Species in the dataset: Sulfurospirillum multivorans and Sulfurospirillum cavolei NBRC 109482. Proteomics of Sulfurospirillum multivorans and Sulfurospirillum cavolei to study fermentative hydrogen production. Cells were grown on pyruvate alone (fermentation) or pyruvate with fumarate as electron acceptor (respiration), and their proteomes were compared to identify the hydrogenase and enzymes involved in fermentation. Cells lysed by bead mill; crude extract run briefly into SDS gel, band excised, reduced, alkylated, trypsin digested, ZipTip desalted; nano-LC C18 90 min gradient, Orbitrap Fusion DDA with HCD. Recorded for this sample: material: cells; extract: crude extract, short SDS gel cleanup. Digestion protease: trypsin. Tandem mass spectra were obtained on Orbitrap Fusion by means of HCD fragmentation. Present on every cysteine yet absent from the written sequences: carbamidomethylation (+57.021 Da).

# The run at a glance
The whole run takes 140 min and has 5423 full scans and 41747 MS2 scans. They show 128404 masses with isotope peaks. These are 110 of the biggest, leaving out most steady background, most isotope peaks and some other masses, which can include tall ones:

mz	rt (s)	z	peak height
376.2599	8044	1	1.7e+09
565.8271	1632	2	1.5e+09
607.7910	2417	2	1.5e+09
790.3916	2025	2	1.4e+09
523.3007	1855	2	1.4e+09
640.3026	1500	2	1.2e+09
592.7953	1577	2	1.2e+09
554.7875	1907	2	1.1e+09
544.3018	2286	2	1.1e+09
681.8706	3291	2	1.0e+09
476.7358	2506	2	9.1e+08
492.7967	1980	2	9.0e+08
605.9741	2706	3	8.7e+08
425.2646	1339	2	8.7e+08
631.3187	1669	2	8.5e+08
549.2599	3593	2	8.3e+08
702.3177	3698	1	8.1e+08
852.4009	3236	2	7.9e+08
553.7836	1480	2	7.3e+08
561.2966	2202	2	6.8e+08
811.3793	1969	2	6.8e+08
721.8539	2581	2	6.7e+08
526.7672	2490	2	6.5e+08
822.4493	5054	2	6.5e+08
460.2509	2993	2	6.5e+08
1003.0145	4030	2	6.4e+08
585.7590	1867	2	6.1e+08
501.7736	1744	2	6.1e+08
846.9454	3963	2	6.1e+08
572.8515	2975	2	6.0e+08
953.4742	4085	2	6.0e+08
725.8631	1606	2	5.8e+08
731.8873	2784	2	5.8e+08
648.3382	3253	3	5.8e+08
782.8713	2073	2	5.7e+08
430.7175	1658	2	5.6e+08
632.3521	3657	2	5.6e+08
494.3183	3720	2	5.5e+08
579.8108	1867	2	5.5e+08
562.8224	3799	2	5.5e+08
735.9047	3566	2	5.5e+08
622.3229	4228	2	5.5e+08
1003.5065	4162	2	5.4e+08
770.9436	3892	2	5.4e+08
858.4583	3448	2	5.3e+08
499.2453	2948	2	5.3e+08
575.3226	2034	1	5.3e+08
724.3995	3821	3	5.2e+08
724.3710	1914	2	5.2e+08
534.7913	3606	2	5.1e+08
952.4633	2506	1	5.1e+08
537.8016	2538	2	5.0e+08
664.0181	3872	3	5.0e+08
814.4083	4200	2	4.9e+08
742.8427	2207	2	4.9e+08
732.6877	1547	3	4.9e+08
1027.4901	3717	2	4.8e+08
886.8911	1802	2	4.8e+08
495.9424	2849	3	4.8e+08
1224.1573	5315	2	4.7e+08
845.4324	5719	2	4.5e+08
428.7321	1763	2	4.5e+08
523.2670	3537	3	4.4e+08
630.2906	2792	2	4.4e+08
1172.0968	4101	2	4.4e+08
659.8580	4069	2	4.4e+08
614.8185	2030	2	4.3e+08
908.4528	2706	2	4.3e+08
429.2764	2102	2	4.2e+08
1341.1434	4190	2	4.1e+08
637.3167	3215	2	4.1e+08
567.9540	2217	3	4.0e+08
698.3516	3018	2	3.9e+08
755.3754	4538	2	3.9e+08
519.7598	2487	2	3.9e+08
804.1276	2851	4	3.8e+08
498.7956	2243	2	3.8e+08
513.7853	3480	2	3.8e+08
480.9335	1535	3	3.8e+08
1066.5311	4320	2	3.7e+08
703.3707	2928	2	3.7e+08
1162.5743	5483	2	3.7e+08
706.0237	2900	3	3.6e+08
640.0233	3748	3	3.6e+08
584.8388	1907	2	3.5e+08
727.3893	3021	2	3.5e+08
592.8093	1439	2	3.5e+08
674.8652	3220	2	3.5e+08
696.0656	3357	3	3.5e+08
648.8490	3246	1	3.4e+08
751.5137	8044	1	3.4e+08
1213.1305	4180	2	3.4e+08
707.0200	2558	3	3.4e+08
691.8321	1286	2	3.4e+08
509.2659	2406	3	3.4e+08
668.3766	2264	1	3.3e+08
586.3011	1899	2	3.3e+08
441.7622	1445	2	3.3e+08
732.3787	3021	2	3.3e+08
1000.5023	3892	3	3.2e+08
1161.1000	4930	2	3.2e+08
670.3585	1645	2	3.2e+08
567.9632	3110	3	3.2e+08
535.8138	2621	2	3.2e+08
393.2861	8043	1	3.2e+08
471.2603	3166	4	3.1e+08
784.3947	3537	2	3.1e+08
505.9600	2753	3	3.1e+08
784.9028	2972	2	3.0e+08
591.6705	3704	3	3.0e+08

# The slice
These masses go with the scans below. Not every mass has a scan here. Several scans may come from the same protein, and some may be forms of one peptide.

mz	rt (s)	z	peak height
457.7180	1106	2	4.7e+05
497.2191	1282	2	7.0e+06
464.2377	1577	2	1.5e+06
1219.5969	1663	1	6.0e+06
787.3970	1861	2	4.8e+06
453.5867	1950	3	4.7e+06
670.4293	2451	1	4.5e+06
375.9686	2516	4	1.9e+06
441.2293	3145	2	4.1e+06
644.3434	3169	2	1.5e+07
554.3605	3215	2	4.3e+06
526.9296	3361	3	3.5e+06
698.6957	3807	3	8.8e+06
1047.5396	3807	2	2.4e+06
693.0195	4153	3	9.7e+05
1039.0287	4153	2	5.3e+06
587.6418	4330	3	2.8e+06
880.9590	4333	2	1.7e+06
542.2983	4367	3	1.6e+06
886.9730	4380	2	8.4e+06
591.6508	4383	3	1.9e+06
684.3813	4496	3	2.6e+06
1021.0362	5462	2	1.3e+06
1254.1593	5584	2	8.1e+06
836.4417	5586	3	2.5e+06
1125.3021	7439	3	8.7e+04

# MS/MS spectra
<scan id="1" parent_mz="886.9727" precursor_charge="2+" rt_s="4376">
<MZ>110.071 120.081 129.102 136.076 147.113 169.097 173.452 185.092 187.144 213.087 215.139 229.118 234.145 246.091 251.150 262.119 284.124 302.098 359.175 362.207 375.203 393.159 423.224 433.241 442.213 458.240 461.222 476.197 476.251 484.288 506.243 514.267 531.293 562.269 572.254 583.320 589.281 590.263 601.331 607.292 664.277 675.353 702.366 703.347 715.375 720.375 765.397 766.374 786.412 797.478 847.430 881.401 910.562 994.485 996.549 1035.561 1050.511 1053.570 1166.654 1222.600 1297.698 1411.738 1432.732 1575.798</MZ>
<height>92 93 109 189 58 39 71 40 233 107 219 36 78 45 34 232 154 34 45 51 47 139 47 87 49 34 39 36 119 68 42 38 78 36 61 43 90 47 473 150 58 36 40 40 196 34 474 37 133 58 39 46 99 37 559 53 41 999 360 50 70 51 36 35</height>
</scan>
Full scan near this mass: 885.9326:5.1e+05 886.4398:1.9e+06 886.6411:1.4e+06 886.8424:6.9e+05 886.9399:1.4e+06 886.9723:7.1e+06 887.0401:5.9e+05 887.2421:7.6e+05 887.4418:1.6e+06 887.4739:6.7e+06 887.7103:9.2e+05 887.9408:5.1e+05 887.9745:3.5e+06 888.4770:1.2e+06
Fragment annotation: 147.11 [y1 +K], 433.24 [y4 +GTQ], 601.33 [y6 +PA], 715.38 [y7 +N], 786.41 [y8 +A], 996.55 [y10 +PL], 1053.57 [y11 +G], 1166.65 [y12 +L], 1297.70 [y13 +M], 1411.74 [y14 +N], 215.14 [b2 +TI], 362.21 [b3 +F], 476.25 [b4 +N], 607.29 [b5 +M], 720.38 [b6 +L], 129.10 [y1-H2O], 583.32 [y6-H2O], 1035.56 [y11-H2O], 458.24 [b4-H2O], 589.28 [b5-H2O], 590.26 [b5-NH3], 702.37 [b6-H2O], 703.35 [b6-NH3], 187.14 [a2], 169.10 [PA internal], 246.09 [NM internal], 262.12 [FN internal], 359.18 [NML internal], 375.20 [IFN internal], 393.16 [FNM internal], 506.24 [IFNM internal], 120.08 [Imm-F]
Peptide call: TIFNMLGPLANPAGTQK [0.99]
Protein: Anthranilate phosphoribosyltransferase (trpD, A0AA86ANM7)

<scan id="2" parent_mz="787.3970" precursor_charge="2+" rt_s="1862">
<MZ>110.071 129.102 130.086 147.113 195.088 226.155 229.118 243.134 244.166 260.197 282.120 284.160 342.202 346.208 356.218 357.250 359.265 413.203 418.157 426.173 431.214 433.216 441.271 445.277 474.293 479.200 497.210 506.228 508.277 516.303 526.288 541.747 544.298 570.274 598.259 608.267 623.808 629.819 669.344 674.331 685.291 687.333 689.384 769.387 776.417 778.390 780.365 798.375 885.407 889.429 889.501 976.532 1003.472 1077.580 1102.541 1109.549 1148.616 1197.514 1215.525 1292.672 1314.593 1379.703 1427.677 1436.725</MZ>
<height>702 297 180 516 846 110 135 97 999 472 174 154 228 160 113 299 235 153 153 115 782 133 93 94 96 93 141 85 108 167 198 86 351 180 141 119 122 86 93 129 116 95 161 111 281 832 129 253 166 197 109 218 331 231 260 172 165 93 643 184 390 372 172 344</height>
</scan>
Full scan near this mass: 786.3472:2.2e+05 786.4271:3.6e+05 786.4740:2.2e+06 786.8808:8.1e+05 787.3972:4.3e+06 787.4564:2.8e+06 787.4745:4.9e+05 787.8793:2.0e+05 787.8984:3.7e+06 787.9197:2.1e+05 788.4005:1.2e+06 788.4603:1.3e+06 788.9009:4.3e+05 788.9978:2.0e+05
Fragment annotation: 147.11 [y1 +K], 260.20 [y2 +L], 359.27 [y3 +V], 474.29 [y4 +D], 689.38 [y7 +GSA], 776.42 [y8 +S], 889.50 [y9 +L], 976.53 [y10 +S], 1077.58 [y11 +T], 1148.62 [y12 +A], 1292.67 [y14 +GS], 1379.70 [y15 +S], 1436.73 [y16 +G], 195.09 [b2 +HG], 282.12 [b3 +S], 426.17 [b5 +GS], 497.21 [b6 +A], 598.26 [b7 +T], 685.29 [b8 +S], 798.38 [b9 +L], 885.41 [b10 +S], 1215.53 [b14], 608.27 [b14^2], 1314.59 [b15 +V], 1427.68 [b16 +L], 129.10 [y1-H2O], 130.09 [y1-NH3], 479.20 [b6-H2O], 780.37 [b9-H2O], 506.23 [b12-H2O^2], 541.75 [b13-H2O^2], 1197.51 [b14-H2O], 778.39 [parent-H2O^2], 110.07 [Imm-H]
Peptide call: HGSGSATSLSGSADVLK [0.99]
Protein: Anthranilate phosphoribosyltransferase (trpD, A0AA86ANM7)

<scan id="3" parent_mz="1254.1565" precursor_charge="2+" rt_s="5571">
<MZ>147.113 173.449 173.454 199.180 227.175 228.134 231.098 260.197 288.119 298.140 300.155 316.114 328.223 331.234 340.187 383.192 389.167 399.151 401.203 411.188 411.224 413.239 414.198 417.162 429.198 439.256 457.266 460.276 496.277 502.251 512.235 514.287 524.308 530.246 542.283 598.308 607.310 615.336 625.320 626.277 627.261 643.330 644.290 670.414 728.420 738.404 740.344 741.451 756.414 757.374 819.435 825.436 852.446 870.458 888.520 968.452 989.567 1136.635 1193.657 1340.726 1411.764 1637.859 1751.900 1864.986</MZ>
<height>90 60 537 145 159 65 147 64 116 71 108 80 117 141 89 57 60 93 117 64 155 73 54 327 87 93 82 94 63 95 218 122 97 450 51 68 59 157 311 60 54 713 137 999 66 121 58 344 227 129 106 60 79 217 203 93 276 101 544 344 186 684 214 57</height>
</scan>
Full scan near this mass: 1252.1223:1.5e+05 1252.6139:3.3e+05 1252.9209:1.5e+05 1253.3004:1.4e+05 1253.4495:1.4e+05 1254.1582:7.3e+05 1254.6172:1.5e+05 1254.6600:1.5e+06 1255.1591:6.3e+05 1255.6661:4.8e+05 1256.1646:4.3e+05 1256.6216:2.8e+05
Fragment annotation: 147.11 [y1 +K], 260.20 [y2 +I], 331.23 [y3 +A], 460.28 [y4 +E], 670.41 [y6 +PL], 741.45 [y7 +A], 888.52 [y8 +F], 989.57 [y9 +T], 1136.64 [y10 +F], 1193.66 [y11 +G], 1340.73 [y12 +F], 1411.76 [y13 +A], 1637.86 [y15 +PE], 819.44 [y15^2], 1751.90 [y16 +N], 1864.99 [y17 +I], 227.18 [b2 +II], 328.22 [b3 +T], 457.27 [b4 +E], 514.29 [b5 +G], 643.33 [b6 +E], 756.41 [b7 +I], 870.46 [b8 +N], 439.26 [b4-H2O], 496.28 [b5-H2O], 625.32 [b6-H2O], 738.40 [b7-H2O], 852.45 [b8-H2O], 199.18 [a2], 615.34 [a6], 728.42 [a7], 228.13 [IN internal], 231.10 [TE internal], 288.12 [TEG internal], 298.14 [PEA internal], 300.16 [GEI internal], 316.11 [EGE internal], 340.19 [PLE internal], 401.20 [ITEG internal], 411.22 [APLE internal], 414.20 [GEIN internal], 417.16 [TEGE internal], 429.20 [EGEI internal], 524.31 [PLEAI internal]
Peptide call: IITEGEINPEAFGFTFAPLEAIK [0.99]
Protein: Anthranilate phosphoribosyltransferase (trpD, A0AA86ANM7)

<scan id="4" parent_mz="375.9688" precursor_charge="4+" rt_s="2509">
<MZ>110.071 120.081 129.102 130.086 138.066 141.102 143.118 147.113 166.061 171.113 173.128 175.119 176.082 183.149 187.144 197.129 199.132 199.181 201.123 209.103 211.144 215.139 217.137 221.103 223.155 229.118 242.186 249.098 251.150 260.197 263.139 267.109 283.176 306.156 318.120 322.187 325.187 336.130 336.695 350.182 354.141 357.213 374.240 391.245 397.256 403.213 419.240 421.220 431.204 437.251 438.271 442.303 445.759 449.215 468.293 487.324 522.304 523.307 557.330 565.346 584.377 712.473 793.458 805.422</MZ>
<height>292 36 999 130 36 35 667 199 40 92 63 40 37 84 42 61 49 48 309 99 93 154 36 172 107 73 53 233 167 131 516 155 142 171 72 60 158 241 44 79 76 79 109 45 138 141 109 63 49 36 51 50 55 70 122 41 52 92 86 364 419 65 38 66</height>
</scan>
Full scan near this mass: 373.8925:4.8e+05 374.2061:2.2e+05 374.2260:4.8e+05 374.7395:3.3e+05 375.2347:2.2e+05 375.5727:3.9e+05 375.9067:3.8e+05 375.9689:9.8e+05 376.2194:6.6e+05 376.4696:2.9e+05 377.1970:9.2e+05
Fragment annotation: 147.11 [y1 +K], 260.20 [y2 +L], 397.26 [y3 +H], 199.13 [y3^2], 468.29 [y4 +A], 565.35 [y5 +P], 283.18 [y5^2], 793.46 [y7 +DI], 267.11 [b2 +EH], 354.14 [b3 +S], 129.10 [y1-H2O], 130.09 [y1-NH3], 242.19 [y2-H2O], 249.10 [b2-H2O], 336.13 [b3-H2O], 449.22 [b4-H2O], 805.42 [b7-H2O], 403.21 [b7-H2O^2], 306.16 [PAH internal], 322.19 [AHL internal], 357.21 [KLD internal], 419.24 [IPAH internal], 442.30 [SIKL internal], 110.07 [Imm-H]
Peptide call: EHSIKLDIPAHLK [0.99]
Protein: Anthranilate phosphoribosyltransferase (trpD, A0AA86ANM7)

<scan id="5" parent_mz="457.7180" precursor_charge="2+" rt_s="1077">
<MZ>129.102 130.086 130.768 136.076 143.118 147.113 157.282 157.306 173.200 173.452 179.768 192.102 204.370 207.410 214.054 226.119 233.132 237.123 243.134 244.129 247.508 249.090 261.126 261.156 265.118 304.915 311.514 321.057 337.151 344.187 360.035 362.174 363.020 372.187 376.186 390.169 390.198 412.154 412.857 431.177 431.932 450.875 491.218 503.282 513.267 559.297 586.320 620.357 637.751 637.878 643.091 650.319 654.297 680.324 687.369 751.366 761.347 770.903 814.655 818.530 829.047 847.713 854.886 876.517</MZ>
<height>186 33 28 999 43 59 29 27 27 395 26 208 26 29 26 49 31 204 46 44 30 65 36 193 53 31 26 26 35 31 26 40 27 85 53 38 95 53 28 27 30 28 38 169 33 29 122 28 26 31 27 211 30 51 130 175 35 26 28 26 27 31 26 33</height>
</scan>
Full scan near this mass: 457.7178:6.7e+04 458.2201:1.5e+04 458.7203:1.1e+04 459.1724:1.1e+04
Fragment annotation: 147.11 [y1 +K], 261.16 [y2 +N], 390.20 [y3 +E], 503.28 [y4 +I], 650.32 [y5 +M[+15.9949]], 751.37 [y6 +T], 376.19 [y6^2], 265.12 [b2 +YT], 412.15 [b3 +M[+15.9949]], 129.10 [y1-H2O], 130.09 [y1-NH3], 244.13 [y2-NH3], 372.19 [y3-H2O], 586.32 [y5-CH4SO], 687.37 [y6-CH4SO], 344.19 [y6-CH4SO^2], 237.12 [a2], 233.13 [M[+15.9949]I-CO internal], 243.13 [IE internal], 249.09 [TM[+15.9949] internal], 261.13 [M[+15.9949]I internal], 362.17 [TM[+15.9949]I internal], 390.17 [M[+15.9949]IE internal], 491.22 [TM[+15.9949]IE internal], 136.08 [Imm-Y]
Peptide call: YTM[+15.9949]IENK [0.99]
Protein: Anthranilate phosphoribosyltransferase (trpD, A0AA86ANM7)

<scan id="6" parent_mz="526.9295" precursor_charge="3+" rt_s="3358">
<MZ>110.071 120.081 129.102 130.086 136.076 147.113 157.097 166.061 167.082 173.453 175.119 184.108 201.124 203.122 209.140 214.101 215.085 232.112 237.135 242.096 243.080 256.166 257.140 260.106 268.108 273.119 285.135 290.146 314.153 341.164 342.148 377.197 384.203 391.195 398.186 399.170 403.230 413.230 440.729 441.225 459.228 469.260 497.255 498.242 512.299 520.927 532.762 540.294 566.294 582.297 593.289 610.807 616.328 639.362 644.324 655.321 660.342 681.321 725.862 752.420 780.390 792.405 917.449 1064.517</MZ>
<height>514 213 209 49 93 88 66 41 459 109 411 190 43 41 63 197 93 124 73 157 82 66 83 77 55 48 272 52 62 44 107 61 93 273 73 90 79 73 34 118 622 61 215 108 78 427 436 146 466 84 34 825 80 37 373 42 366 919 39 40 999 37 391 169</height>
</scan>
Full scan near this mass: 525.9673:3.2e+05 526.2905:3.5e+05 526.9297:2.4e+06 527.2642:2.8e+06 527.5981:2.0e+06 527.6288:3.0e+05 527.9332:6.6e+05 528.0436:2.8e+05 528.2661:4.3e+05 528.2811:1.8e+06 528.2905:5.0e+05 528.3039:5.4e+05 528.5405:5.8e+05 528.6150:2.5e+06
Fragment annotation: 175.12 [y1 +R], 290.15 [y2 +D], 403.23 [y3 +I], 566.29 [y4 +Y], 681.32 [y5 +D], 341.16 [y5^2], 780.39 [y6 +V], 917.45 [y7 +H], 459.23 [y7^2], 1064.52 [y8 +F], 532.76 [y8^2], 582.30 [y9^2 +V], 610.81 [y10^2 +G], 660.34 [y11^2 +V], 725.86 [y12^2 +M], 260.11 [b2 +QM], 273.12 [y2-NH3], 242.10 [b2-H2O], 243.08 [b2-NH3], 342.15 [b3-NH3], 398.19 [b4-H2O], 399.17 [b4-NH3], 497.26 [b5-H2O], 498.24 [b5-NH3], 644.32 [b6-H2O], 391.20 [b7-H2O^2], 440.73 [b8-H2O^2], 441.23 [b8-NH3^2], 232.11 [a2], 520.93 [parent-H2O^3], 129.10 [VG-CO internal], 157.10 [VG internal], 209.14 [HV-CO internal], 237.14 [HV internal], 256.17 [VGV internal], 257.14 [FH-CO internal], 285.14 [FH internal], 384.20 [VFH internal], 110.07 [Imm-H], 120.08 [Imm-F], 136.08 [Imm-Y]
Peptide call: QMVGVFHVDYIDR [0.99]
Protein: Anthranilate phosphoribosyltransferase (trpD, A0AA86ANM7)

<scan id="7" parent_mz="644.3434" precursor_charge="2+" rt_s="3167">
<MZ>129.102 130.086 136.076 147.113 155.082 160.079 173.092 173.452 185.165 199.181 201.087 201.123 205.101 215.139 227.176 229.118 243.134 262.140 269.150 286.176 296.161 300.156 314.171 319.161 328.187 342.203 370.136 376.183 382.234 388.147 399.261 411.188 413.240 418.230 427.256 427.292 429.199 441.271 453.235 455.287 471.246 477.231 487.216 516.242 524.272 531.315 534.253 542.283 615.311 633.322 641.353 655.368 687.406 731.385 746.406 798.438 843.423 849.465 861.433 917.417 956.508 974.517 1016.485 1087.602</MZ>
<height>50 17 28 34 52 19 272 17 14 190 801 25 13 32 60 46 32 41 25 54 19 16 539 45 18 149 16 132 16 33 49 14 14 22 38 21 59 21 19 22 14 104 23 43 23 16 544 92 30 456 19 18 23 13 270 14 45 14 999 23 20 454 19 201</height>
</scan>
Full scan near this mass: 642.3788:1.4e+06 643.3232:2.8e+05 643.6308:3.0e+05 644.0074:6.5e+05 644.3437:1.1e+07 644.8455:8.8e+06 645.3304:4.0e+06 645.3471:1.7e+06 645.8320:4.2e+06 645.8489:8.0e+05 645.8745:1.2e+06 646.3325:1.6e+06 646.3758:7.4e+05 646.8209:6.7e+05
Fragment annotation: 147.11 [y1 +K], 262.14 [y2 +D], 319.16 [y3 +G], 376.18 [y4 +G], 477.23 [y5 +T], 534.25 [y6 +G], 633.32 [y7 +V], 746.41 [y8 +I], 861.43 [y9 +D], 974.52 [y10 +I], 1087.60 [y11 +L], 201.09 [b2 +AE], 314.17 [b3 +L], 427.26 [b4 +I], 542.28 [b5 +D], 655.37 [b6 +I], 129.10 [y1-H2O], 130.09 [y1-NH3], 516.24 [y6-H2O], 615.31 [y7-H2O], 843.42 [y9-H2O], 956.51 [y10-H2O], 296.16 [b3-H2O], 524.27 [b5-H2O], 173.09 [a2], 286.18 [a3], 399.26 [a4], 199.18 [LI-CO internal], 201.12 [ID-CO internal], 215.14 [EL-CO internal], 227.18 [LI internal], 229.12 [ID internal], 243.13 [EL internal], 328.19 [DIV internal], 342.20 [LID internal], 441.27 [IDIV internal], 455.29 [LIDI internal], 471.25 [ELID internal]
Peptide call: AELIDIVGTGGDK [0.99]
Protein: Anthranilate phosphoribosyltransferase (trpD, A0AA86ANM7)

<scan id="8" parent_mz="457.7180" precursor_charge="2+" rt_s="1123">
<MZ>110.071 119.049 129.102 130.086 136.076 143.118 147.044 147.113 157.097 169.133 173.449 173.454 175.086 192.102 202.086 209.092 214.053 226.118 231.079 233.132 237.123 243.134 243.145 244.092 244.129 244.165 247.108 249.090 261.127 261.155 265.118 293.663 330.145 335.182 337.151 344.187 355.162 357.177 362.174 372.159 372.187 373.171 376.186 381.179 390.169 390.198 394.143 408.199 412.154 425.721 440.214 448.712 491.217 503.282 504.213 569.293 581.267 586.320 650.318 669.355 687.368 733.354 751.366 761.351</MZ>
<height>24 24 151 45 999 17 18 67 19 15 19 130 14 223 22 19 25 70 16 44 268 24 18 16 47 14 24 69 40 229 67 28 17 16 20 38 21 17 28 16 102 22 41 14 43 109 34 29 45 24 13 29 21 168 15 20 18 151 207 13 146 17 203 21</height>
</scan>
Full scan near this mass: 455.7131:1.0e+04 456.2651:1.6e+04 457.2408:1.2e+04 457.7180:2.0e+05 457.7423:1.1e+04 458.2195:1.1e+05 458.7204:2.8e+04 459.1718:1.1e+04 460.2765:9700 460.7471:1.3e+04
The same precursor as scan 5. The peaks in common include scan 5's b3, y1, y2, y3, y4, y5, y6 and y6^2.
Fragment annotation: 147.11 [y1 +K], 261.16 [y2 +N], 390.20 [y3 +E], 503.28 [y4 +I], 650.32 [y5 +M[+15.9949]], 751.37 [y6 +T], 376.19 [y6^2], 265.12 [b2 +YT], 412.15 [b3 +M[+15.9949]], 129.10 [y1-H2O], 130.09 [y1-NH3], 243.15 [y2-H2O], 244.13 [y2-NH3], 372.19 [y3-H2O], 373.17 [y3-NH3], 586.32 [y5-CH4SO], 687.37 [y6-CH4SO], 733.35 [y6-H2O], 344.19 [y6-CH4SO^2], 247.11 [b2-H2O], 394.14 [b3-H2O], 237.12 [a2], 425.72 [parent-CH4SO^2], 448.71 [parent-H2O^2], 231.08 [TM[+15.9949]-H2O internal], 233.13 [M[+15.9949]I-CO internal], 243.13 [IE internal], 244.09 [EN internal], 249.09 [TM[+15.9949] internal], 261.13 [M[+15.9949]I internal], 357.18 [IEN internal], 362.17 [TM[+15.9949]I internal], 372.16 [M[+15.9949]IE-H2O internal], 390.17 [M[+15.9949]IE internal], 491.22 [TM[+15.9949]IE internal], 504.21 [M[+15.9949]IEN internal], 136.08 [Imm-Y]
Peptide call: YTM[+15.9949]IENK [0.99]
Protein: Anthranilate phosphoribosyltransferase (trpD, A0AA86ANM7)

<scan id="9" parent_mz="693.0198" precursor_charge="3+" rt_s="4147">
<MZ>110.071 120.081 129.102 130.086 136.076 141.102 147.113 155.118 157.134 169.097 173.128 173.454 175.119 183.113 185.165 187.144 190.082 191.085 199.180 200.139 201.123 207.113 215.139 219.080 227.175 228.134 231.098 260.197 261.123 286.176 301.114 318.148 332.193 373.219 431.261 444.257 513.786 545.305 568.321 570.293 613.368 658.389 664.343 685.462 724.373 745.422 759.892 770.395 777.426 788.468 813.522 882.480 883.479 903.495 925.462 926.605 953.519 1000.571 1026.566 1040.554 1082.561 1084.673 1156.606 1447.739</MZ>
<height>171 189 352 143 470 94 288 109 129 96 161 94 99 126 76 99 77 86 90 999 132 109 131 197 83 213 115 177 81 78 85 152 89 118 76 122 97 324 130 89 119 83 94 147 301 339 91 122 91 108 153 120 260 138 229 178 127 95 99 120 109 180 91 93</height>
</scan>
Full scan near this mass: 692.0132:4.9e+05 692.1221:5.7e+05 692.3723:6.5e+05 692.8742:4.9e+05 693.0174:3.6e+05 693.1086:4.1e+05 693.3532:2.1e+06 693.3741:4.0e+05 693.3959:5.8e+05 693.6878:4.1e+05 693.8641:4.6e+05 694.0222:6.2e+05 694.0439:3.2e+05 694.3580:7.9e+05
Fragment annotation: 175.12 [y1 +R], 373.22 [y3 +PT], 444.26 [y4 +A], 545.31 [y5 +T], 658.39 [y6 +I], 745.42 [y7 +S], 219.08 [b2 +SM], 318.15 [b3 +V], 191.09 [a2]
Peptide call: SMVVSSLDGLDEVSITAPTR [0.90]
Protein: Anthranilate phosphoribosyltransferase (trpD, A0AA86ANM7)

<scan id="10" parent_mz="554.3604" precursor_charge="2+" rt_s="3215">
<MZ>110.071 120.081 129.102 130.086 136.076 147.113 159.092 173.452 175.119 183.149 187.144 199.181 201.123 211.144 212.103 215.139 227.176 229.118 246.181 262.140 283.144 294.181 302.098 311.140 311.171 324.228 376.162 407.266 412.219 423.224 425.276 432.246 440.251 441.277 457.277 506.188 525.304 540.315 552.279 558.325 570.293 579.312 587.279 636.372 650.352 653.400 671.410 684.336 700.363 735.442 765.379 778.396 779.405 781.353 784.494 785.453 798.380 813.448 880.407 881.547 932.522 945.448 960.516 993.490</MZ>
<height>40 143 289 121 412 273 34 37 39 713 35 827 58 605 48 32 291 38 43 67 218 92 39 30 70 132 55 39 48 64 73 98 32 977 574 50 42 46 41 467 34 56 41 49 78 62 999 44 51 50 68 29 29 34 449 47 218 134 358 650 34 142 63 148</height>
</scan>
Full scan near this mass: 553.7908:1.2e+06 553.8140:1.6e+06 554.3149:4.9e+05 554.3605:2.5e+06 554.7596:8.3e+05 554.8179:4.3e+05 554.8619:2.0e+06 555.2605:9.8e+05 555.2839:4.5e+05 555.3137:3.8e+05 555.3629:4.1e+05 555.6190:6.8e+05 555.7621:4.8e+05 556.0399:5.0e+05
Fragment annotation: 147.11 [y1 +K], 246.18 [y2 +V], 457.28 [y4 +PN], 558.33 [y5 +T], 671.41 [y6 +I], 784.49 [y7 +L], 881.55 [y8 +P], 441.28 [y8^2], 227.18 [b2 +IL], 324.23 [b3 +P], 129.10 [y1-H2O], 130.09 [y1-NH3], 440.25 [y4-NH3], 540.32 [y5-H2O], 653.40 [y6-H2O], 199.18 [a2], 183.15 [LP-CO internal], 187.14 [IT-CO internal], 211.14 [LP internal], 212.10 [PN internal], 215.14 [IT internal], 311.17 [PNV internal], 412.22 [TPNV internal], 425.28 [PLIT internal], 636.37 [PLITPN internal]
Peptide call: ILPLITPNVK [0.99]
Protein: Aspartate racemase (SMUL_0108, A0AA86AIM2)
Probable second peptide in the scan: ILDDAFGIDK, 2+, precursor 553.79. Ions: 262.14 [y2], 432.25 [y4], 579.31 [y5], 650.35 [y6], 765.38 [y7], 880.41 [y8], 993.49 [y9]

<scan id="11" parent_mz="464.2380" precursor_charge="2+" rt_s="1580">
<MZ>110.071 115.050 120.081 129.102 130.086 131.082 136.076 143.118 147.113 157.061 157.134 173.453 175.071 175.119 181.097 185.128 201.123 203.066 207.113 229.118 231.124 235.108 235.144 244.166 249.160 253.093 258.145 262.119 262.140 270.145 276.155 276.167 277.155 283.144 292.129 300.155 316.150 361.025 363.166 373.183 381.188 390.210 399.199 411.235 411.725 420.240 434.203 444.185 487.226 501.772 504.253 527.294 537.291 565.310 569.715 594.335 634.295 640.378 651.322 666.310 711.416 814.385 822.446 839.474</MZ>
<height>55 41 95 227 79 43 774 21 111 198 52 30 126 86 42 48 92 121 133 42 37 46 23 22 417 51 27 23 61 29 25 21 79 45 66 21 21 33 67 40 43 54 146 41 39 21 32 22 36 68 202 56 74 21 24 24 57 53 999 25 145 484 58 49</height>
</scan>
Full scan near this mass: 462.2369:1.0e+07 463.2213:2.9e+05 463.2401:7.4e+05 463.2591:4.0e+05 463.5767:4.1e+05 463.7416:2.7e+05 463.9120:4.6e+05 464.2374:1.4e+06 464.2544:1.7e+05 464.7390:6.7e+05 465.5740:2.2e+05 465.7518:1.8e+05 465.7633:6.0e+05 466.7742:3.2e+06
Fragment annotation: 175.12 [y1 +R], 276.17 [y2 +T], 390.21 [y3 +N], 504.25 [y4 +N], 651.32 [y5 +F], 814.39 [y6 +Y], 277.16 [b2 +IY], 373.18 [y3-NH3], 487.23 [y4-NH3], 634.30 [b5-H2O], 249.16 [a2], 262.12 [FN internal], 120.08 [Imm-F], 136.08 [Imm-Y]
Peptide call: IYFNNTR [0.99]
Protein: Outer membrane lipoprotein carrier protein LolA (lolA, A0AA86API5)
Probable second peptide in the scan: SDIAYQALKHDK, 3+, precursor 463.58. Ions: 147.11 [y1], 203.07 [b2], 262.14 [y2], 316.15 [b3], 399.20 [y3], 527.29 [y4], 640.38 [y5], 711.42 [y6], 839.47 [y7]

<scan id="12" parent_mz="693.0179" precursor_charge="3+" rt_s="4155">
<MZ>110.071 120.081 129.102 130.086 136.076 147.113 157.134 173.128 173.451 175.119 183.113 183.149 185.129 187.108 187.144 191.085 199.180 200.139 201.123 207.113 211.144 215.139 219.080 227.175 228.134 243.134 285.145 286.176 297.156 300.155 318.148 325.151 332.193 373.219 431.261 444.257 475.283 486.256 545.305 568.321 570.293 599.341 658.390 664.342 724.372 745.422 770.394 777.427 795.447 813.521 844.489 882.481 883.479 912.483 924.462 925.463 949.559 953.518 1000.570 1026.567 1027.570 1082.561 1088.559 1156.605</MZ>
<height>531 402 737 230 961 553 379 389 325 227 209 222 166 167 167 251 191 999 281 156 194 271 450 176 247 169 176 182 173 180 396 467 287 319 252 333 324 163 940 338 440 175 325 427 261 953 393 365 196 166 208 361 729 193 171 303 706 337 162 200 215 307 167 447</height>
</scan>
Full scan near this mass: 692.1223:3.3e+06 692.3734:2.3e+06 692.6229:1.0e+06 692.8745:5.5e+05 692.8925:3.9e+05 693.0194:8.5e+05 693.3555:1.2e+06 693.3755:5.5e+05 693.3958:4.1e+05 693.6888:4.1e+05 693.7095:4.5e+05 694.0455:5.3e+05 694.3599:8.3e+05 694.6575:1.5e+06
The same precursor as scan 9 and at about the same time. The peaks in common include that scan's b2, b3, y1, y3, y4, y5, y6 and y7.
Fragment annotation: 175.12 [y1 +R], 373.22 [y3 +PT], 444.26 [y4 +A], 545.31 [y5 +T], 658.39 [y6 +I], 745.42 [y7 +S], 844.49 [y8 +V], 1088.56 [y10 +DE], 219.08 [b2 +SM], 318.15 [b3 +V], 191.09 [a2], 286.18 [VVS internal]
Peptide call: SMVVSSLDGLDEVSITAPTR [0.90]
Protein: Anthranilate phosphoribosyltransferase (trpD, A0AA86ANM7)

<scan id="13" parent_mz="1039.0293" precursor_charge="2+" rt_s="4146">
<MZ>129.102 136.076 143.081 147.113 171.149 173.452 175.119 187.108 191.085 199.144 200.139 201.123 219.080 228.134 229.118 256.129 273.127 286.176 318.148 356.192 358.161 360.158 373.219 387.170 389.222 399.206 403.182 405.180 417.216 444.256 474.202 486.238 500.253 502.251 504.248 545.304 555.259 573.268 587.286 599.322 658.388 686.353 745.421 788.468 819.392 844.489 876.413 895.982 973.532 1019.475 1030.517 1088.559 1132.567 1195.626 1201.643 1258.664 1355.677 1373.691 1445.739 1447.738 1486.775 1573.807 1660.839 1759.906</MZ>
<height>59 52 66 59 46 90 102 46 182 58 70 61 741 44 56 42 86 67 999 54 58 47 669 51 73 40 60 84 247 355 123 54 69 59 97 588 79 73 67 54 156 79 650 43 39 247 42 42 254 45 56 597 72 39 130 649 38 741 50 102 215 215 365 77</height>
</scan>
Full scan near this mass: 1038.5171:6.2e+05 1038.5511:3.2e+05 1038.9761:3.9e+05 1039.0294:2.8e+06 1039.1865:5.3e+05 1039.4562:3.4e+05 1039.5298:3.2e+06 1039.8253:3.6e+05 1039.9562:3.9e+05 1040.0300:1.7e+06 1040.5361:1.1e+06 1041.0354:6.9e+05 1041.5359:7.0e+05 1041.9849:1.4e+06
Same neutral mass as scan 9, in a different charge state and at about the same time. Shared peaks include scan 9's b2, b3, y1, y3, y4, y5, y6 and y7.
Fragment annotation: 175.12 [y1 +R], 373.22 [y3 +PT], 444.26 [y4 +A], 545.30 [y5 +T], 658.39 [y6 +I], 745.42 [y7 +S], 844.49 [y8 +V], 973.53 [y9 +E], 1088.56 [y10 +D], 1201.64 [y11 +L], 1258.66 [y12 +G], 1373.69 [y13 +D], 1486.78 [y14 +L], 1573.81 [y15 +S], 1660.84 [y16 +S], 1759.91 [y17 +V], 219.08 [b2 +SM], 318.15 [b3 +V], 417.22 [b4 +V], 504.25 [b5 +S], 819.39 [b8 +SLD], 876.41 [b9 +G], 356.19 [y3-NH3], 1355.68 [y13-H2O], 399.21 [b4-H2O], 486.24 [b5-H2O], 573.27 [b6-H2O], 686.35 [b7-H2O], 191.09 [a2], 389.22 [a4], 1030.52 [parent-NH3^2], 171.15 [VV-CO internal], 187.11 [VS internal], 199.14 [VV internal], 201.12 [SL internal], 229.12 [LD internal], 286.18 [VVS internal], 358.16 [LDE internal], 403.18 [SSLD internal]
Peptide call: SMVVSSLDGLDEVSITAPTR [0.99]
Protein: Anthranilate phosphoribosyltransferase (trpD, A0AA86ANM7)

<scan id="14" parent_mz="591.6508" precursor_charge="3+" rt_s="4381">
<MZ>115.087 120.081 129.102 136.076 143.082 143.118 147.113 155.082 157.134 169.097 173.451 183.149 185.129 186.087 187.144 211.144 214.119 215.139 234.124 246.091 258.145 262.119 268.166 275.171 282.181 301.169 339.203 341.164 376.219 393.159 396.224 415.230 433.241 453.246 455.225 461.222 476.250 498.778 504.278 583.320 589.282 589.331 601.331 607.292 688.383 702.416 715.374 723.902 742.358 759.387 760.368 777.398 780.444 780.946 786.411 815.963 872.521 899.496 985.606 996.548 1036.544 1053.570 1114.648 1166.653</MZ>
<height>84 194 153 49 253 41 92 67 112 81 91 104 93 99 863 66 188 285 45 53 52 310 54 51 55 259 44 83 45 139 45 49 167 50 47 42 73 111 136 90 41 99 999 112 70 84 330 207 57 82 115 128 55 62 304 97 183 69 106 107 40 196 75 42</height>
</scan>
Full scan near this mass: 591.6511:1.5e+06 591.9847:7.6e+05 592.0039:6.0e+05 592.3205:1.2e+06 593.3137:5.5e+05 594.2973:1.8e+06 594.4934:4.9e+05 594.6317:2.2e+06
The same neutral mass as scan 1, in a different charge state and at about the same time. Recurring here: that scan's y1, y4, y6, y7, y8, y10, y11 and y12.
Fragment annotation: 147.11 [y1 +K], 275.17 [y2 +Q], 376.22 [y3 +T], 433.24 [y4 +G], 504.28 [y5 +A], 601.33 [y6 +P], 301.17 [y6^2], 715.37 [y7 +N], 786.41 [y8 +A], 899.50 [y9 +L], 996.55 [y10 +P], 498.78 [y10^2], 1053.57 [y11 +G], 1166.65 [y12 +L], 215.14 [b2 +TI], 476.25 [b4 +FN], 607.29 [b5 +M], 777.40 [b7 +LG], 129.10 [y1-H2O], 258.15 [y2-NH3], 415.23 [y4-H2O], 583.32 [y6-H2O], 1036.54 [y11-NH3], 589.28 [b5-H2O], 759.39 [b7-H2O], 760.37 [b7-NH3], 187.14 [a2], 155.08 [GP internal], 157.13 [LA-CO internal], 169.10 [PA internal], 183.15 [PL-CO internal], 185.13 [LA internal], 186.09 [AN internal], 211.14 [PL internal], 234.12 [FN-CO internal], 246.09 [NM internal], 262.12 [FN internal], 268.17 [LGP internal], 282.18 [PLA internal], 339.20 [GPLA internal], 393.16 [FNM internal], 396.22 [PLAN internal], 455.23 [PAGTQ internal], 120.08 [Imm-F]
Peptide call: TIFNMLGPLANPAGTQK [0.99]
Protein: Anthranilate phosphoribosyltransferase (trpD, A0AA86ANM7)
Probable second peptide in the scan: AAALANFELGLLAENKK, 3+, precursor 591.67. Ions: 143.08 [b2], 214.12 [b3], 589.33 [y5], 702.42 [y6], 872.52 [y8], 985.61 [y9], 1114.65 [y10]

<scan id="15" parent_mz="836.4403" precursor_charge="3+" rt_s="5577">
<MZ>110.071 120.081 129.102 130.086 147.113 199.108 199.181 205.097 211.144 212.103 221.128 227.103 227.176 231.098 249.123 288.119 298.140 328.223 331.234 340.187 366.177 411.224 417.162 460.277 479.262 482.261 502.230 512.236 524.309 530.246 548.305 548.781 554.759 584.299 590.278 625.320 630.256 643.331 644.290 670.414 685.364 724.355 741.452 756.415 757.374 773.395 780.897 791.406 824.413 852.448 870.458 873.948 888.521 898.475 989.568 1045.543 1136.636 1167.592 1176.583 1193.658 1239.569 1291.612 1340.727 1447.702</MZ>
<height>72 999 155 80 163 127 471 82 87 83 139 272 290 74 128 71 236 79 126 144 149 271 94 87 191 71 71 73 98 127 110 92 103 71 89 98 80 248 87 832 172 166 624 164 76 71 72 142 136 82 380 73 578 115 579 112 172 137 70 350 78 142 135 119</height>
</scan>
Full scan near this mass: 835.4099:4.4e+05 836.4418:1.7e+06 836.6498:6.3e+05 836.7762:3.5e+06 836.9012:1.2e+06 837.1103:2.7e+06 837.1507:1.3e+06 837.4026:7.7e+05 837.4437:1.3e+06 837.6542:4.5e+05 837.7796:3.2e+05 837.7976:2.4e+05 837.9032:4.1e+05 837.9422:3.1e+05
The same neutral mass as scan 3, at another charge and at about the same time. Recurring here: scan 3's y4, y6, y7, y8, y9, y10, y11 and y12.
Fragment annotation: 147.11 [y1 +K], 331.23 [y3 +AI], 460.28 [y4 +E], 670.41 [y6 +PL], 741.45 [y7 +A], 888.52 [y8 +F], 989.57 [y9 +T], 1136.64 [y10 +F], 1193.66 [y11 +G], 1340.73 [y12 +F], 227.18 [b2 +II], 328.22 [b3 +T], 643.33 [b6 +EGE], 756.42 [b7 +I], 870.46 [b8 +N], 1167.59 [b11 +PEA], 129.10 [y1-H2O], 130.09 [y1-NH3], 625.32 [b6-H2O], 852.45 [b8-H2O], 199.18 [a2], 199.11 [PE-CO internal], 205.10 [FG internal], 211.14 [PL internal], 212.10 [NP internal], 221.13 [FT-CO internal], 227.10 [PE internal], 231.10 [TE internal], 249.12 [FT internal], 288.12 [TEG internal], 298.14 [PEA internal], 340.19 [PLE internal], 411.22 [APLE internal], 417.16 [TEGE internal], 502.23 [PEAFG internal], 524.31 [PLEAI internal], 120.08 [Imm-F]
Peptide call: IITEGEINPEAFGFTFAPLEAIK [0.99]
Protein: Anthranilate phosphoribosyltransferase (trpD, A0AA86ANM7)
Probable second peptide in the scan: IHDIPNTMADAAESMVSLGVDMFNVHASSGVK, 4+, precursor 836.65. Ions: 366.18 [b3], 479.26 [b4], 548.31 [y6], 685.36 [y7], 791.41 [b7], 898.48 [y9], 1045.54 [y10], 1176.58 [y11], 1291.61 [y12], 1447.70 [y14]

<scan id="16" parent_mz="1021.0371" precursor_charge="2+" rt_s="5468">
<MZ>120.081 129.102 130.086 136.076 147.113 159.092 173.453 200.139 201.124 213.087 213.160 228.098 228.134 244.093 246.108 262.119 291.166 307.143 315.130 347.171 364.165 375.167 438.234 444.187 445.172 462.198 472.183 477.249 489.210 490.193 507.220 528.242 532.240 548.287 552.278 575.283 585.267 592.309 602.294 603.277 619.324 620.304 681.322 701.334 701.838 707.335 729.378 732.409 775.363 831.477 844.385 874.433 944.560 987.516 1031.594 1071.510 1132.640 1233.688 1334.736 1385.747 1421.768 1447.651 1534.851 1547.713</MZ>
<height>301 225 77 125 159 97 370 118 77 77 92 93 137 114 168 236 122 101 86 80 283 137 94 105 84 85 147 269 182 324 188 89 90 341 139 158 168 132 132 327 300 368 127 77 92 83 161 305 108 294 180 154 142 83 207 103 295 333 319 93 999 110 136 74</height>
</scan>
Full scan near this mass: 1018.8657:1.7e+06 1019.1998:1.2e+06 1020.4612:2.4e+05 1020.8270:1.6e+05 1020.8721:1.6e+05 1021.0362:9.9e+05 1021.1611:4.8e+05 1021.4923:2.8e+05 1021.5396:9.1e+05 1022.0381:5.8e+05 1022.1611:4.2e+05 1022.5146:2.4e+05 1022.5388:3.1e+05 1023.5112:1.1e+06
Fragment annotation: 147.11 [y1 +K], 307.14 [y2 +C], 364.17 [y3 +G], 477.25 [y4 +L], 548.29 [y5 +A], 619.32 [y6 +A], 732.41 [y7 +L], 831.48 [y8 +V], 944.56 [y9 +I], 1031.59 [y10 +S], 1132.64 [y11 +T], 1233.69 [y12 +T], 1334.74 [y13 +T], 1421.77 [y14 +S], 1534.85 [y15 +I], 246.11 [b3 +SGT], 507.22 [b5 +FN], 620.30 [b6 +I], 707.34 [b7 +S], 129.10 [y1-H2O], 130.09 [y1-NH3], 228.10 [b3-H2O], 375.17 [b4-H2O], 489.21 [b5-H2O], 490.19 [b5-NH3], 602.29 [b6-H2O], 603.28 [b6-NH3], 592.31 [a6], 200.14 [NI-CO internal], 201.12 [IS internal], 213.16 [IV internal], 228.13 [NI internal], 262.12 [FN internal], 120.08 [Imm-F]
Peptide call: SGTFNISTTTSIVLAALGCK [0.99]
Protein: Anthranilate phosphoribosyltransferase (trpD, A0AA86ANM7)

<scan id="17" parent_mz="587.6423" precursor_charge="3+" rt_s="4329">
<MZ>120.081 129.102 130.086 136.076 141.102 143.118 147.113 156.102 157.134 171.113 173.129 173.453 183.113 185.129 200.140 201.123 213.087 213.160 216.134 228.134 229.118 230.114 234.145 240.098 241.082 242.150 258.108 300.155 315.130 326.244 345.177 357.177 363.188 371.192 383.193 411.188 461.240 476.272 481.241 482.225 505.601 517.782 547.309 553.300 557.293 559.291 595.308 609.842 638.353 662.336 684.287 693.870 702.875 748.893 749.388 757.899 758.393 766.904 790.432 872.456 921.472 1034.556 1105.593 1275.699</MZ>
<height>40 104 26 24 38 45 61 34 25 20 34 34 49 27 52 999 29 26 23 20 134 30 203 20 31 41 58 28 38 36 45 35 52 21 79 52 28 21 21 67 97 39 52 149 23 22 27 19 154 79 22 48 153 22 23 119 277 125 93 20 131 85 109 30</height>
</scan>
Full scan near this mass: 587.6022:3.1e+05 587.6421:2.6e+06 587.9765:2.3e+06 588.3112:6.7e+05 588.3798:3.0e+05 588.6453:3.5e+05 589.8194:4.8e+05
Fragment annotation: 147.11 [y1 +K], 234.15 [y2 +S], 363.19 [y3 +E], 476.27 [y4 +I], 547.31 [y5 +A], 662.34 [y6 +D], 790.43 [y7 +K], 921.47 [y8 +M], 461.24 [y8^2], 1034.56 [y9 +L], 517.78 [y9^2], 1105.59 [y10 +A], 553.30 [y10^2], 609.84 [y11^2 +I], 1275.70 [y12 +G], 638.35 [y12^2], 702.88 [y13^2 +E], 766.90 [y14^2 +Q], 229.12 [b2 +DI], 357.18 [b3 +Q], 129.10 [y1-H2O], 130.09 [y1-NH3], 216.13 [y2-H2O], 345.18 [y3-H2O], 693.87 [y13-H2O^2], 757.90 [y14-H2O^2], 758.39 [y14-NH3^2], 201.12 [a2], 143.12 [GI-CO internal], 157.13 [IA-CO internal], 171.11 [GI internal], 185.13 [IA internal], 230.11 [QE-CO internal], 240.10 [QE-H2O internal], 242.15 [IQ internal], 258.11 [QE internal], 300.16 [EGI internal], 315.13 [QEG internal], 371.19 [IQE internal]
Peptide call: DIQEGIALMKDAIESK [0.99]
Protein: Anthranilate phosphoribosyltransferase (trpD, A0AA86ANM7)

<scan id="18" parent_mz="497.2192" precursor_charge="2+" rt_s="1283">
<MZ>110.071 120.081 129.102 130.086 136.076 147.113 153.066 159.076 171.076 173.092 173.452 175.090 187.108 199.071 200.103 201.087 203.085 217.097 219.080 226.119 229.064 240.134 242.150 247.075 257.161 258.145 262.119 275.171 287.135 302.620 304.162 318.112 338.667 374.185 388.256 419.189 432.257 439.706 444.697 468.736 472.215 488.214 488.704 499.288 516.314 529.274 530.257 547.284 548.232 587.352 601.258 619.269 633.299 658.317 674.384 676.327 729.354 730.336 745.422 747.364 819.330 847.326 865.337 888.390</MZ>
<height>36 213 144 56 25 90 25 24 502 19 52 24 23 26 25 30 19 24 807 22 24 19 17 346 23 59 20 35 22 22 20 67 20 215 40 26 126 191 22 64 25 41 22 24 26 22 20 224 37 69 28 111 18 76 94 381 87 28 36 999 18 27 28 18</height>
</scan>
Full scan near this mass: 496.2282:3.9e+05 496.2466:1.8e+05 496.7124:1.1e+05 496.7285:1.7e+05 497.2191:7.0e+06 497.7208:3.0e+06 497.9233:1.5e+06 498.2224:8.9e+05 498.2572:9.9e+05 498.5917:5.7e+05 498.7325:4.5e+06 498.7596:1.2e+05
Fragment annotation: 432.26 [y3 +EKR], 547.28 [y4 +D], 819.33 [b6], 529.27 [y4-H2O], 530.26 [y4-NH3], 658.32 [y5-NH3], 488.21 [parent-H2O^2], 488.70 [parent-NH3^2]
Peptide call: [+42.0106]-M[+15.9949]EQDEKR [0.55]; or [+42.0106]-M[+15.9949]QEDEKR [0.30]; or [+42.0106]-M[+15.9949]EQDKER [0.05]
The order of two neighbouring residues is in doubt.
Protein: Nitrite reductase (CFH80_03980, A0A2D3WEA4), if the peptide is right

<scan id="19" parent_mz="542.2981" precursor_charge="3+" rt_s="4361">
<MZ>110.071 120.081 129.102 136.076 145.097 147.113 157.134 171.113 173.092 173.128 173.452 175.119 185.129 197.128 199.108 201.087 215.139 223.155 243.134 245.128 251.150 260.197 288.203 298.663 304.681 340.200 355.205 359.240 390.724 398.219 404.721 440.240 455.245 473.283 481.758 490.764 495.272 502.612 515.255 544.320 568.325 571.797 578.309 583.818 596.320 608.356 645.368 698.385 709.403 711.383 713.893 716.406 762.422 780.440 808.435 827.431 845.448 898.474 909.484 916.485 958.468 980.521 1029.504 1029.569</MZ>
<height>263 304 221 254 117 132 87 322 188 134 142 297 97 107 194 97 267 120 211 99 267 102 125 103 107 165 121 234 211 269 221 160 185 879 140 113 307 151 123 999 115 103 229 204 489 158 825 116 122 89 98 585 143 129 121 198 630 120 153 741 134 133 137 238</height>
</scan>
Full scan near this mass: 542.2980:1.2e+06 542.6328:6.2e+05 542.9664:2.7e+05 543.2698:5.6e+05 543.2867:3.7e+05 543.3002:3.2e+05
Fragment annotation: 175.12 [y1 +R], 288.20 [y2 +L], 359.24 [y3 +A], 473.28 [y4 +N], 544.32 [y5 +A], 645.37 [y6 +T], 716.41 [y7 +A], 845.45 [y8 +E], 916.49 [y9 +A], 1029.57 [y10 +I], 583.82 [y11^2 +H], 713.89 [y13^2 +FL], 762.42 [y14^2 +P], 199.11 [b2 +TP], 596.32 [b5 +FLH], 298.66 [b5^2], 709.40 [b6 +I], 355.21 [b6^2], 780.44 [b7 +A], 390.72 [b7^2], 909.48 [b8 +E], 455.25 [b8^2], 980.52 [b9 +A], 490.76 [b9^2], 827.43 [y8-H2O], 898.47 [y9-H2O], 578.31 [b5-H2O], 481.76 [b9-H2O^2], 171.11 [a2], 568.33 [a5], 145.10 [AT-CO internal], 157.13 [IA-CO internal], 173.09 [AT internal], 185.13 [IA internal], 201.09 [AE internal], 223.16 [LH-CO internal], 245.13 [PF internal], 251.15 [LH internal], 398.22 [FLH internal], 495.27 [PFLH internal], 608.36 [PFLHI internal], 110.07 [Imm-H], 120.08 [Imm-F]
Peptide call: TPFLHIAEATANALR [0.99]
Protein: Aspartate racemase (SMUL_0108, A0AA86AIM2)

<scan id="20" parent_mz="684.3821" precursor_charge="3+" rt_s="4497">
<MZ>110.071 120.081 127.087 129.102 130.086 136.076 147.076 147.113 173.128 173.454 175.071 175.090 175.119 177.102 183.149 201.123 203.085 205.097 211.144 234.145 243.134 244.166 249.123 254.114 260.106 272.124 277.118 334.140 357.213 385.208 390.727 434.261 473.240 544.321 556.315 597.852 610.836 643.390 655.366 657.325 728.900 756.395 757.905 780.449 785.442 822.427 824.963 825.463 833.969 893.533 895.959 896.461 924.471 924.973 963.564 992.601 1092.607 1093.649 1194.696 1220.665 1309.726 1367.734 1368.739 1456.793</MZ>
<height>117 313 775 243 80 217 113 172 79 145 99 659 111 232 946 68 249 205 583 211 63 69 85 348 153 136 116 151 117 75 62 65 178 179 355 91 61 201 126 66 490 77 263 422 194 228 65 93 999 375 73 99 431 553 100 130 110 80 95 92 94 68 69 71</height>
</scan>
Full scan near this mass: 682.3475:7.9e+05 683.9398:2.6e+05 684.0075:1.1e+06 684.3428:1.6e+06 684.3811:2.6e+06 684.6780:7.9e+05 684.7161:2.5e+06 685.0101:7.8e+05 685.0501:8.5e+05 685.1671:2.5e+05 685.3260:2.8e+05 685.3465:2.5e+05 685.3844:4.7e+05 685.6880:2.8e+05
Fragment annotation: 175.12 [y1 +R], 544.32 [y5], 643.39 [y6 +V], 780.45 [y7 +H], 390.73 [y7^2], 893.53 [y8 +L], 992.60 [y9 +V], 1093.65 [y10 +T], 1194.70 [y11 +T], 597.85 [y11^2], 1309.73 [y12 +D], 655.37 [y12^2], 1456.79 [y13 +F], 728.90 [y13^2], 785.44 [y14^2 +L], 833.97 [y15^2 +P], 175.07 [b2 +SS], 272.12 [b3 +P], 385.21 [b4 +L], 824.96 [y15-H2O^2], 825.46 [y15-NH3^2], 254.11 [b3-H2O], 147.08 [a2], 357.21 [a4], 473.24 [PLFD internal], 110.07 [Imm-H], 120.08 [Imm-F]
Peptide call: SSPLPLFDTTVLHVNAALR [0.99]
Protein: Aspartate racemase (SMUL_0108, A0AA86AIM2)
Probable second peptide in the scan: AMGFEFFQEYRPLSLSK, 3+, precursor 684.01. Ions: 147.11 [y1], 203.09 [b2], 234.15 [y2], 260.11 [b3], 434.26 [y4], 963.56 [y8], 1092.61 [y9], 1220.67 [y10], 1367.73 [y11]

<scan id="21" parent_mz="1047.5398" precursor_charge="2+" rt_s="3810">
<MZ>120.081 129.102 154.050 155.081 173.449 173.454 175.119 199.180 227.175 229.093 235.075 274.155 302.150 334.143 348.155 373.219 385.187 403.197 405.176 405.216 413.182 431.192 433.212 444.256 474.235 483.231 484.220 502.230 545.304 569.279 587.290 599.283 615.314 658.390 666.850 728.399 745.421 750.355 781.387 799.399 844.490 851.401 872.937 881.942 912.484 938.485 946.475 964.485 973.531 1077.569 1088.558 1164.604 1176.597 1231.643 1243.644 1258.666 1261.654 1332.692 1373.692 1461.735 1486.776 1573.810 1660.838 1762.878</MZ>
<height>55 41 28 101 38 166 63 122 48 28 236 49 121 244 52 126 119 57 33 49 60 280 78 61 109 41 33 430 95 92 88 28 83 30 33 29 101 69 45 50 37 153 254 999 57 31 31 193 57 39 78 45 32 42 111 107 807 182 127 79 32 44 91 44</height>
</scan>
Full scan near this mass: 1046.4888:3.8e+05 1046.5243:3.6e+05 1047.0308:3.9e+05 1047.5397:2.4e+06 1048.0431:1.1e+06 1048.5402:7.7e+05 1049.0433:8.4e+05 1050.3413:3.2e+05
Fragment annotation: 175.12 [y1 +R], 373.22 [y3 +PT], 444.26 [y4 +A], 545.30 [y5 +T], 658.39 [y6 +I], 745.42 [y7 +S], 844.49 [y8 +V], 973.53 [y9 +E], 1088.56 [y10 +D], 1258.67 [y12 +GL], 1373.69 [y13 +D], 1486.78 [y14 +L], 1573.81 [y15 +S], 1660.84 [y16 +S], 235.08 [b2 +SM[+15.9949]], 334.14 [b3 +V], 433.21 [b4 +V], 728.40 [y7-NH3], 502.23 [b5-H2O], 405.22 [a4]
Peptide call: SM[+15.9949]VVSSLDGLDEVSITAPTR as its M+1 isotope [0.90]
Protein: Anthranilate phosphoribosyltransferase (trpD, A0AA86ANM7)

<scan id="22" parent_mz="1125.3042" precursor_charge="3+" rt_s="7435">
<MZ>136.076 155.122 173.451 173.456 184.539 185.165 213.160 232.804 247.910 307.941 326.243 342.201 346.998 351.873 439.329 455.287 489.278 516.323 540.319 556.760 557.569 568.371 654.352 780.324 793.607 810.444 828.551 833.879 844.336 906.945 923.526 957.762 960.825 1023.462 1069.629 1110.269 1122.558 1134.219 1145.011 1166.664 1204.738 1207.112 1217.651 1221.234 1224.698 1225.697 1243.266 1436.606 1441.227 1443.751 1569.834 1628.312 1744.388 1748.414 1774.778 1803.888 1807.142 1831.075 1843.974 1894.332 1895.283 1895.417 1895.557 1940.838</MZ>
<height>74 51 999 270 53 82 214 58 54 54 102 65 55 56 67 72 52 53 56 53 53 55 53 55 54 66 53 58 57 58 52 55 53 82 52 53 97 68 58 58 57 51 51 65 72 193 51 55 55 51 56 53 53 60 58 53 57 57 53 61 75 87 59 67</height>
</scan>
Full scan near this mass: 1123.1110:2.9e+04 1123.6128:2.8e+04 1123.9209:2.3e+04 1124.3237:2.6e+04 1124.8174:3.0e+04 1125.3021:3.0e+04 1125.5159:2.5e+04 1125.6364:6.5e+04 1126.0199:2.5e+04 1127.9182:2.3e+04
Fragment annotation: 1224.70 [y11], 213.16 [b2 +VL], 326.24 [b3 +I], 439.33 [b4 +I], 568.37 [b5 +E], 185.17 [a2], 1225.70 [y11 iso1]
Peptide call: VLIIEPELEQVIITTLENTPNIAQLLQEAK as its M+1 isotope [0.50]
Protein: Outer membrane lipoprotein carrier protein LolA (lolA, A0AA86API5), if the peptide is right

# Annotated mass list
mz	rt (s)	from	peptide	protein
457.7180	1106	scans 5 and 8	YTM[+15.9949]IENK	trpD
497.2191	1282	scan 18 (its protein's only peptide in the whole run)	[+42.0106]-M[+15.9949]EQDEKR (uncertain)	Nitrite reductase (A0A2D3WEA4), if the peptide is right (rests on one peptide)
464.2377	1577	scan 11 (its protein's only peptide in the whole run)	IYFNNTR	lolA (rests on one peptide)
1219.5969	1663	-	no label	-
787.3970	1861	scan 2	HGSGSATSLSGSADVLK	trpD
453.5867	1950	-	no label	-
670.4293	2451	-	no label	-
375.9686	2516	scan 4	EHSIKLDIPAHLK	trpD
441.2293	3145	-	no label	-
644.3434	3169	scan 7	AELIDIVGTGGDK	trpD
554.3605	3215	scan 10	ILPLITPNVK	Aspartate racemase (A0AA86AIM2)
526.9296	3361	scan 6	QMVGVFHVDYIDR	trpD
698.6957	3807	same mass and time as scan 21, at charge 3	SM[+15.9949]VVSSLDGLDEVSITAPTR as its M+1 isotope	trpD
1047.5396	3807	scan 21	SM[+15.9949]VVSSLDGLDEVSITAPTR as its M+1 isotope	trpD
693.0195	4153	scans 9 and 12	SMVVSSLDGLDEVSITAPTR	trpD
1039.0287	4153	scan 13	SMVVSSLDGLDEVSITAPTR	trpD
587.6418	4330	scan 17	DIQEGIALMKDAIESK	trpD
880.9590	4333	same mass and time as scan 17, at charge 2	DIQEGIALMKDAIESK	trpD
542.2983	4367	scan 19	TPFLHIAEATANALR	Aspartate racemase (A0AA86AIM2)
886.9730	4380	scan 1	TIFNMLGPLANPAGTQK	trpD
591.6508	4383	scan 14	TIFNMLGPLANPAGTQK	trpD
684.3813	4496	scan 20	SSPLPLFDTTVLHVNAALR	Aspartate racemase (A0AA86AIM2)
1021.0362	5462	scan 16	SGTFNISTTTSIVLAALGCK	trpD
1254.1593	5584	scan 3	IITEGEINPEAFGFTFAPLEAIK	trpD
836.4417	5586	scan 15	IITEGEINPEAFGFTFAPLEAIK	trpD
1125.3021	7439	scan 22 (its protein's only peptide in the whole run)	VLIIEPELEQVIITTLENTPNIAQLLQEAK as its M+1 isotope (uncertain)	lolA, if the peptide is right (rests on one peptide)

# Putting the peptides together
- Scans 1, 2, 3, 4, 5, 6, 7, 8, 9, 12, 13, 14, 15, 16, 17 and 21: 10 peptides of Anthranilate phosphoribosyltransferase (trpD, A0AA86ANM7). These scans cover residues 49-94, 98-114, 162-191, 204-253 and 296-311 of its 327 residues.
- Scans 10, 19 and 20: 3 peptides of Aspartate racemase (SMUL_0108, A0AA86AIM2). These scans cover residues 89-113 and 209-227 of its 232 residues.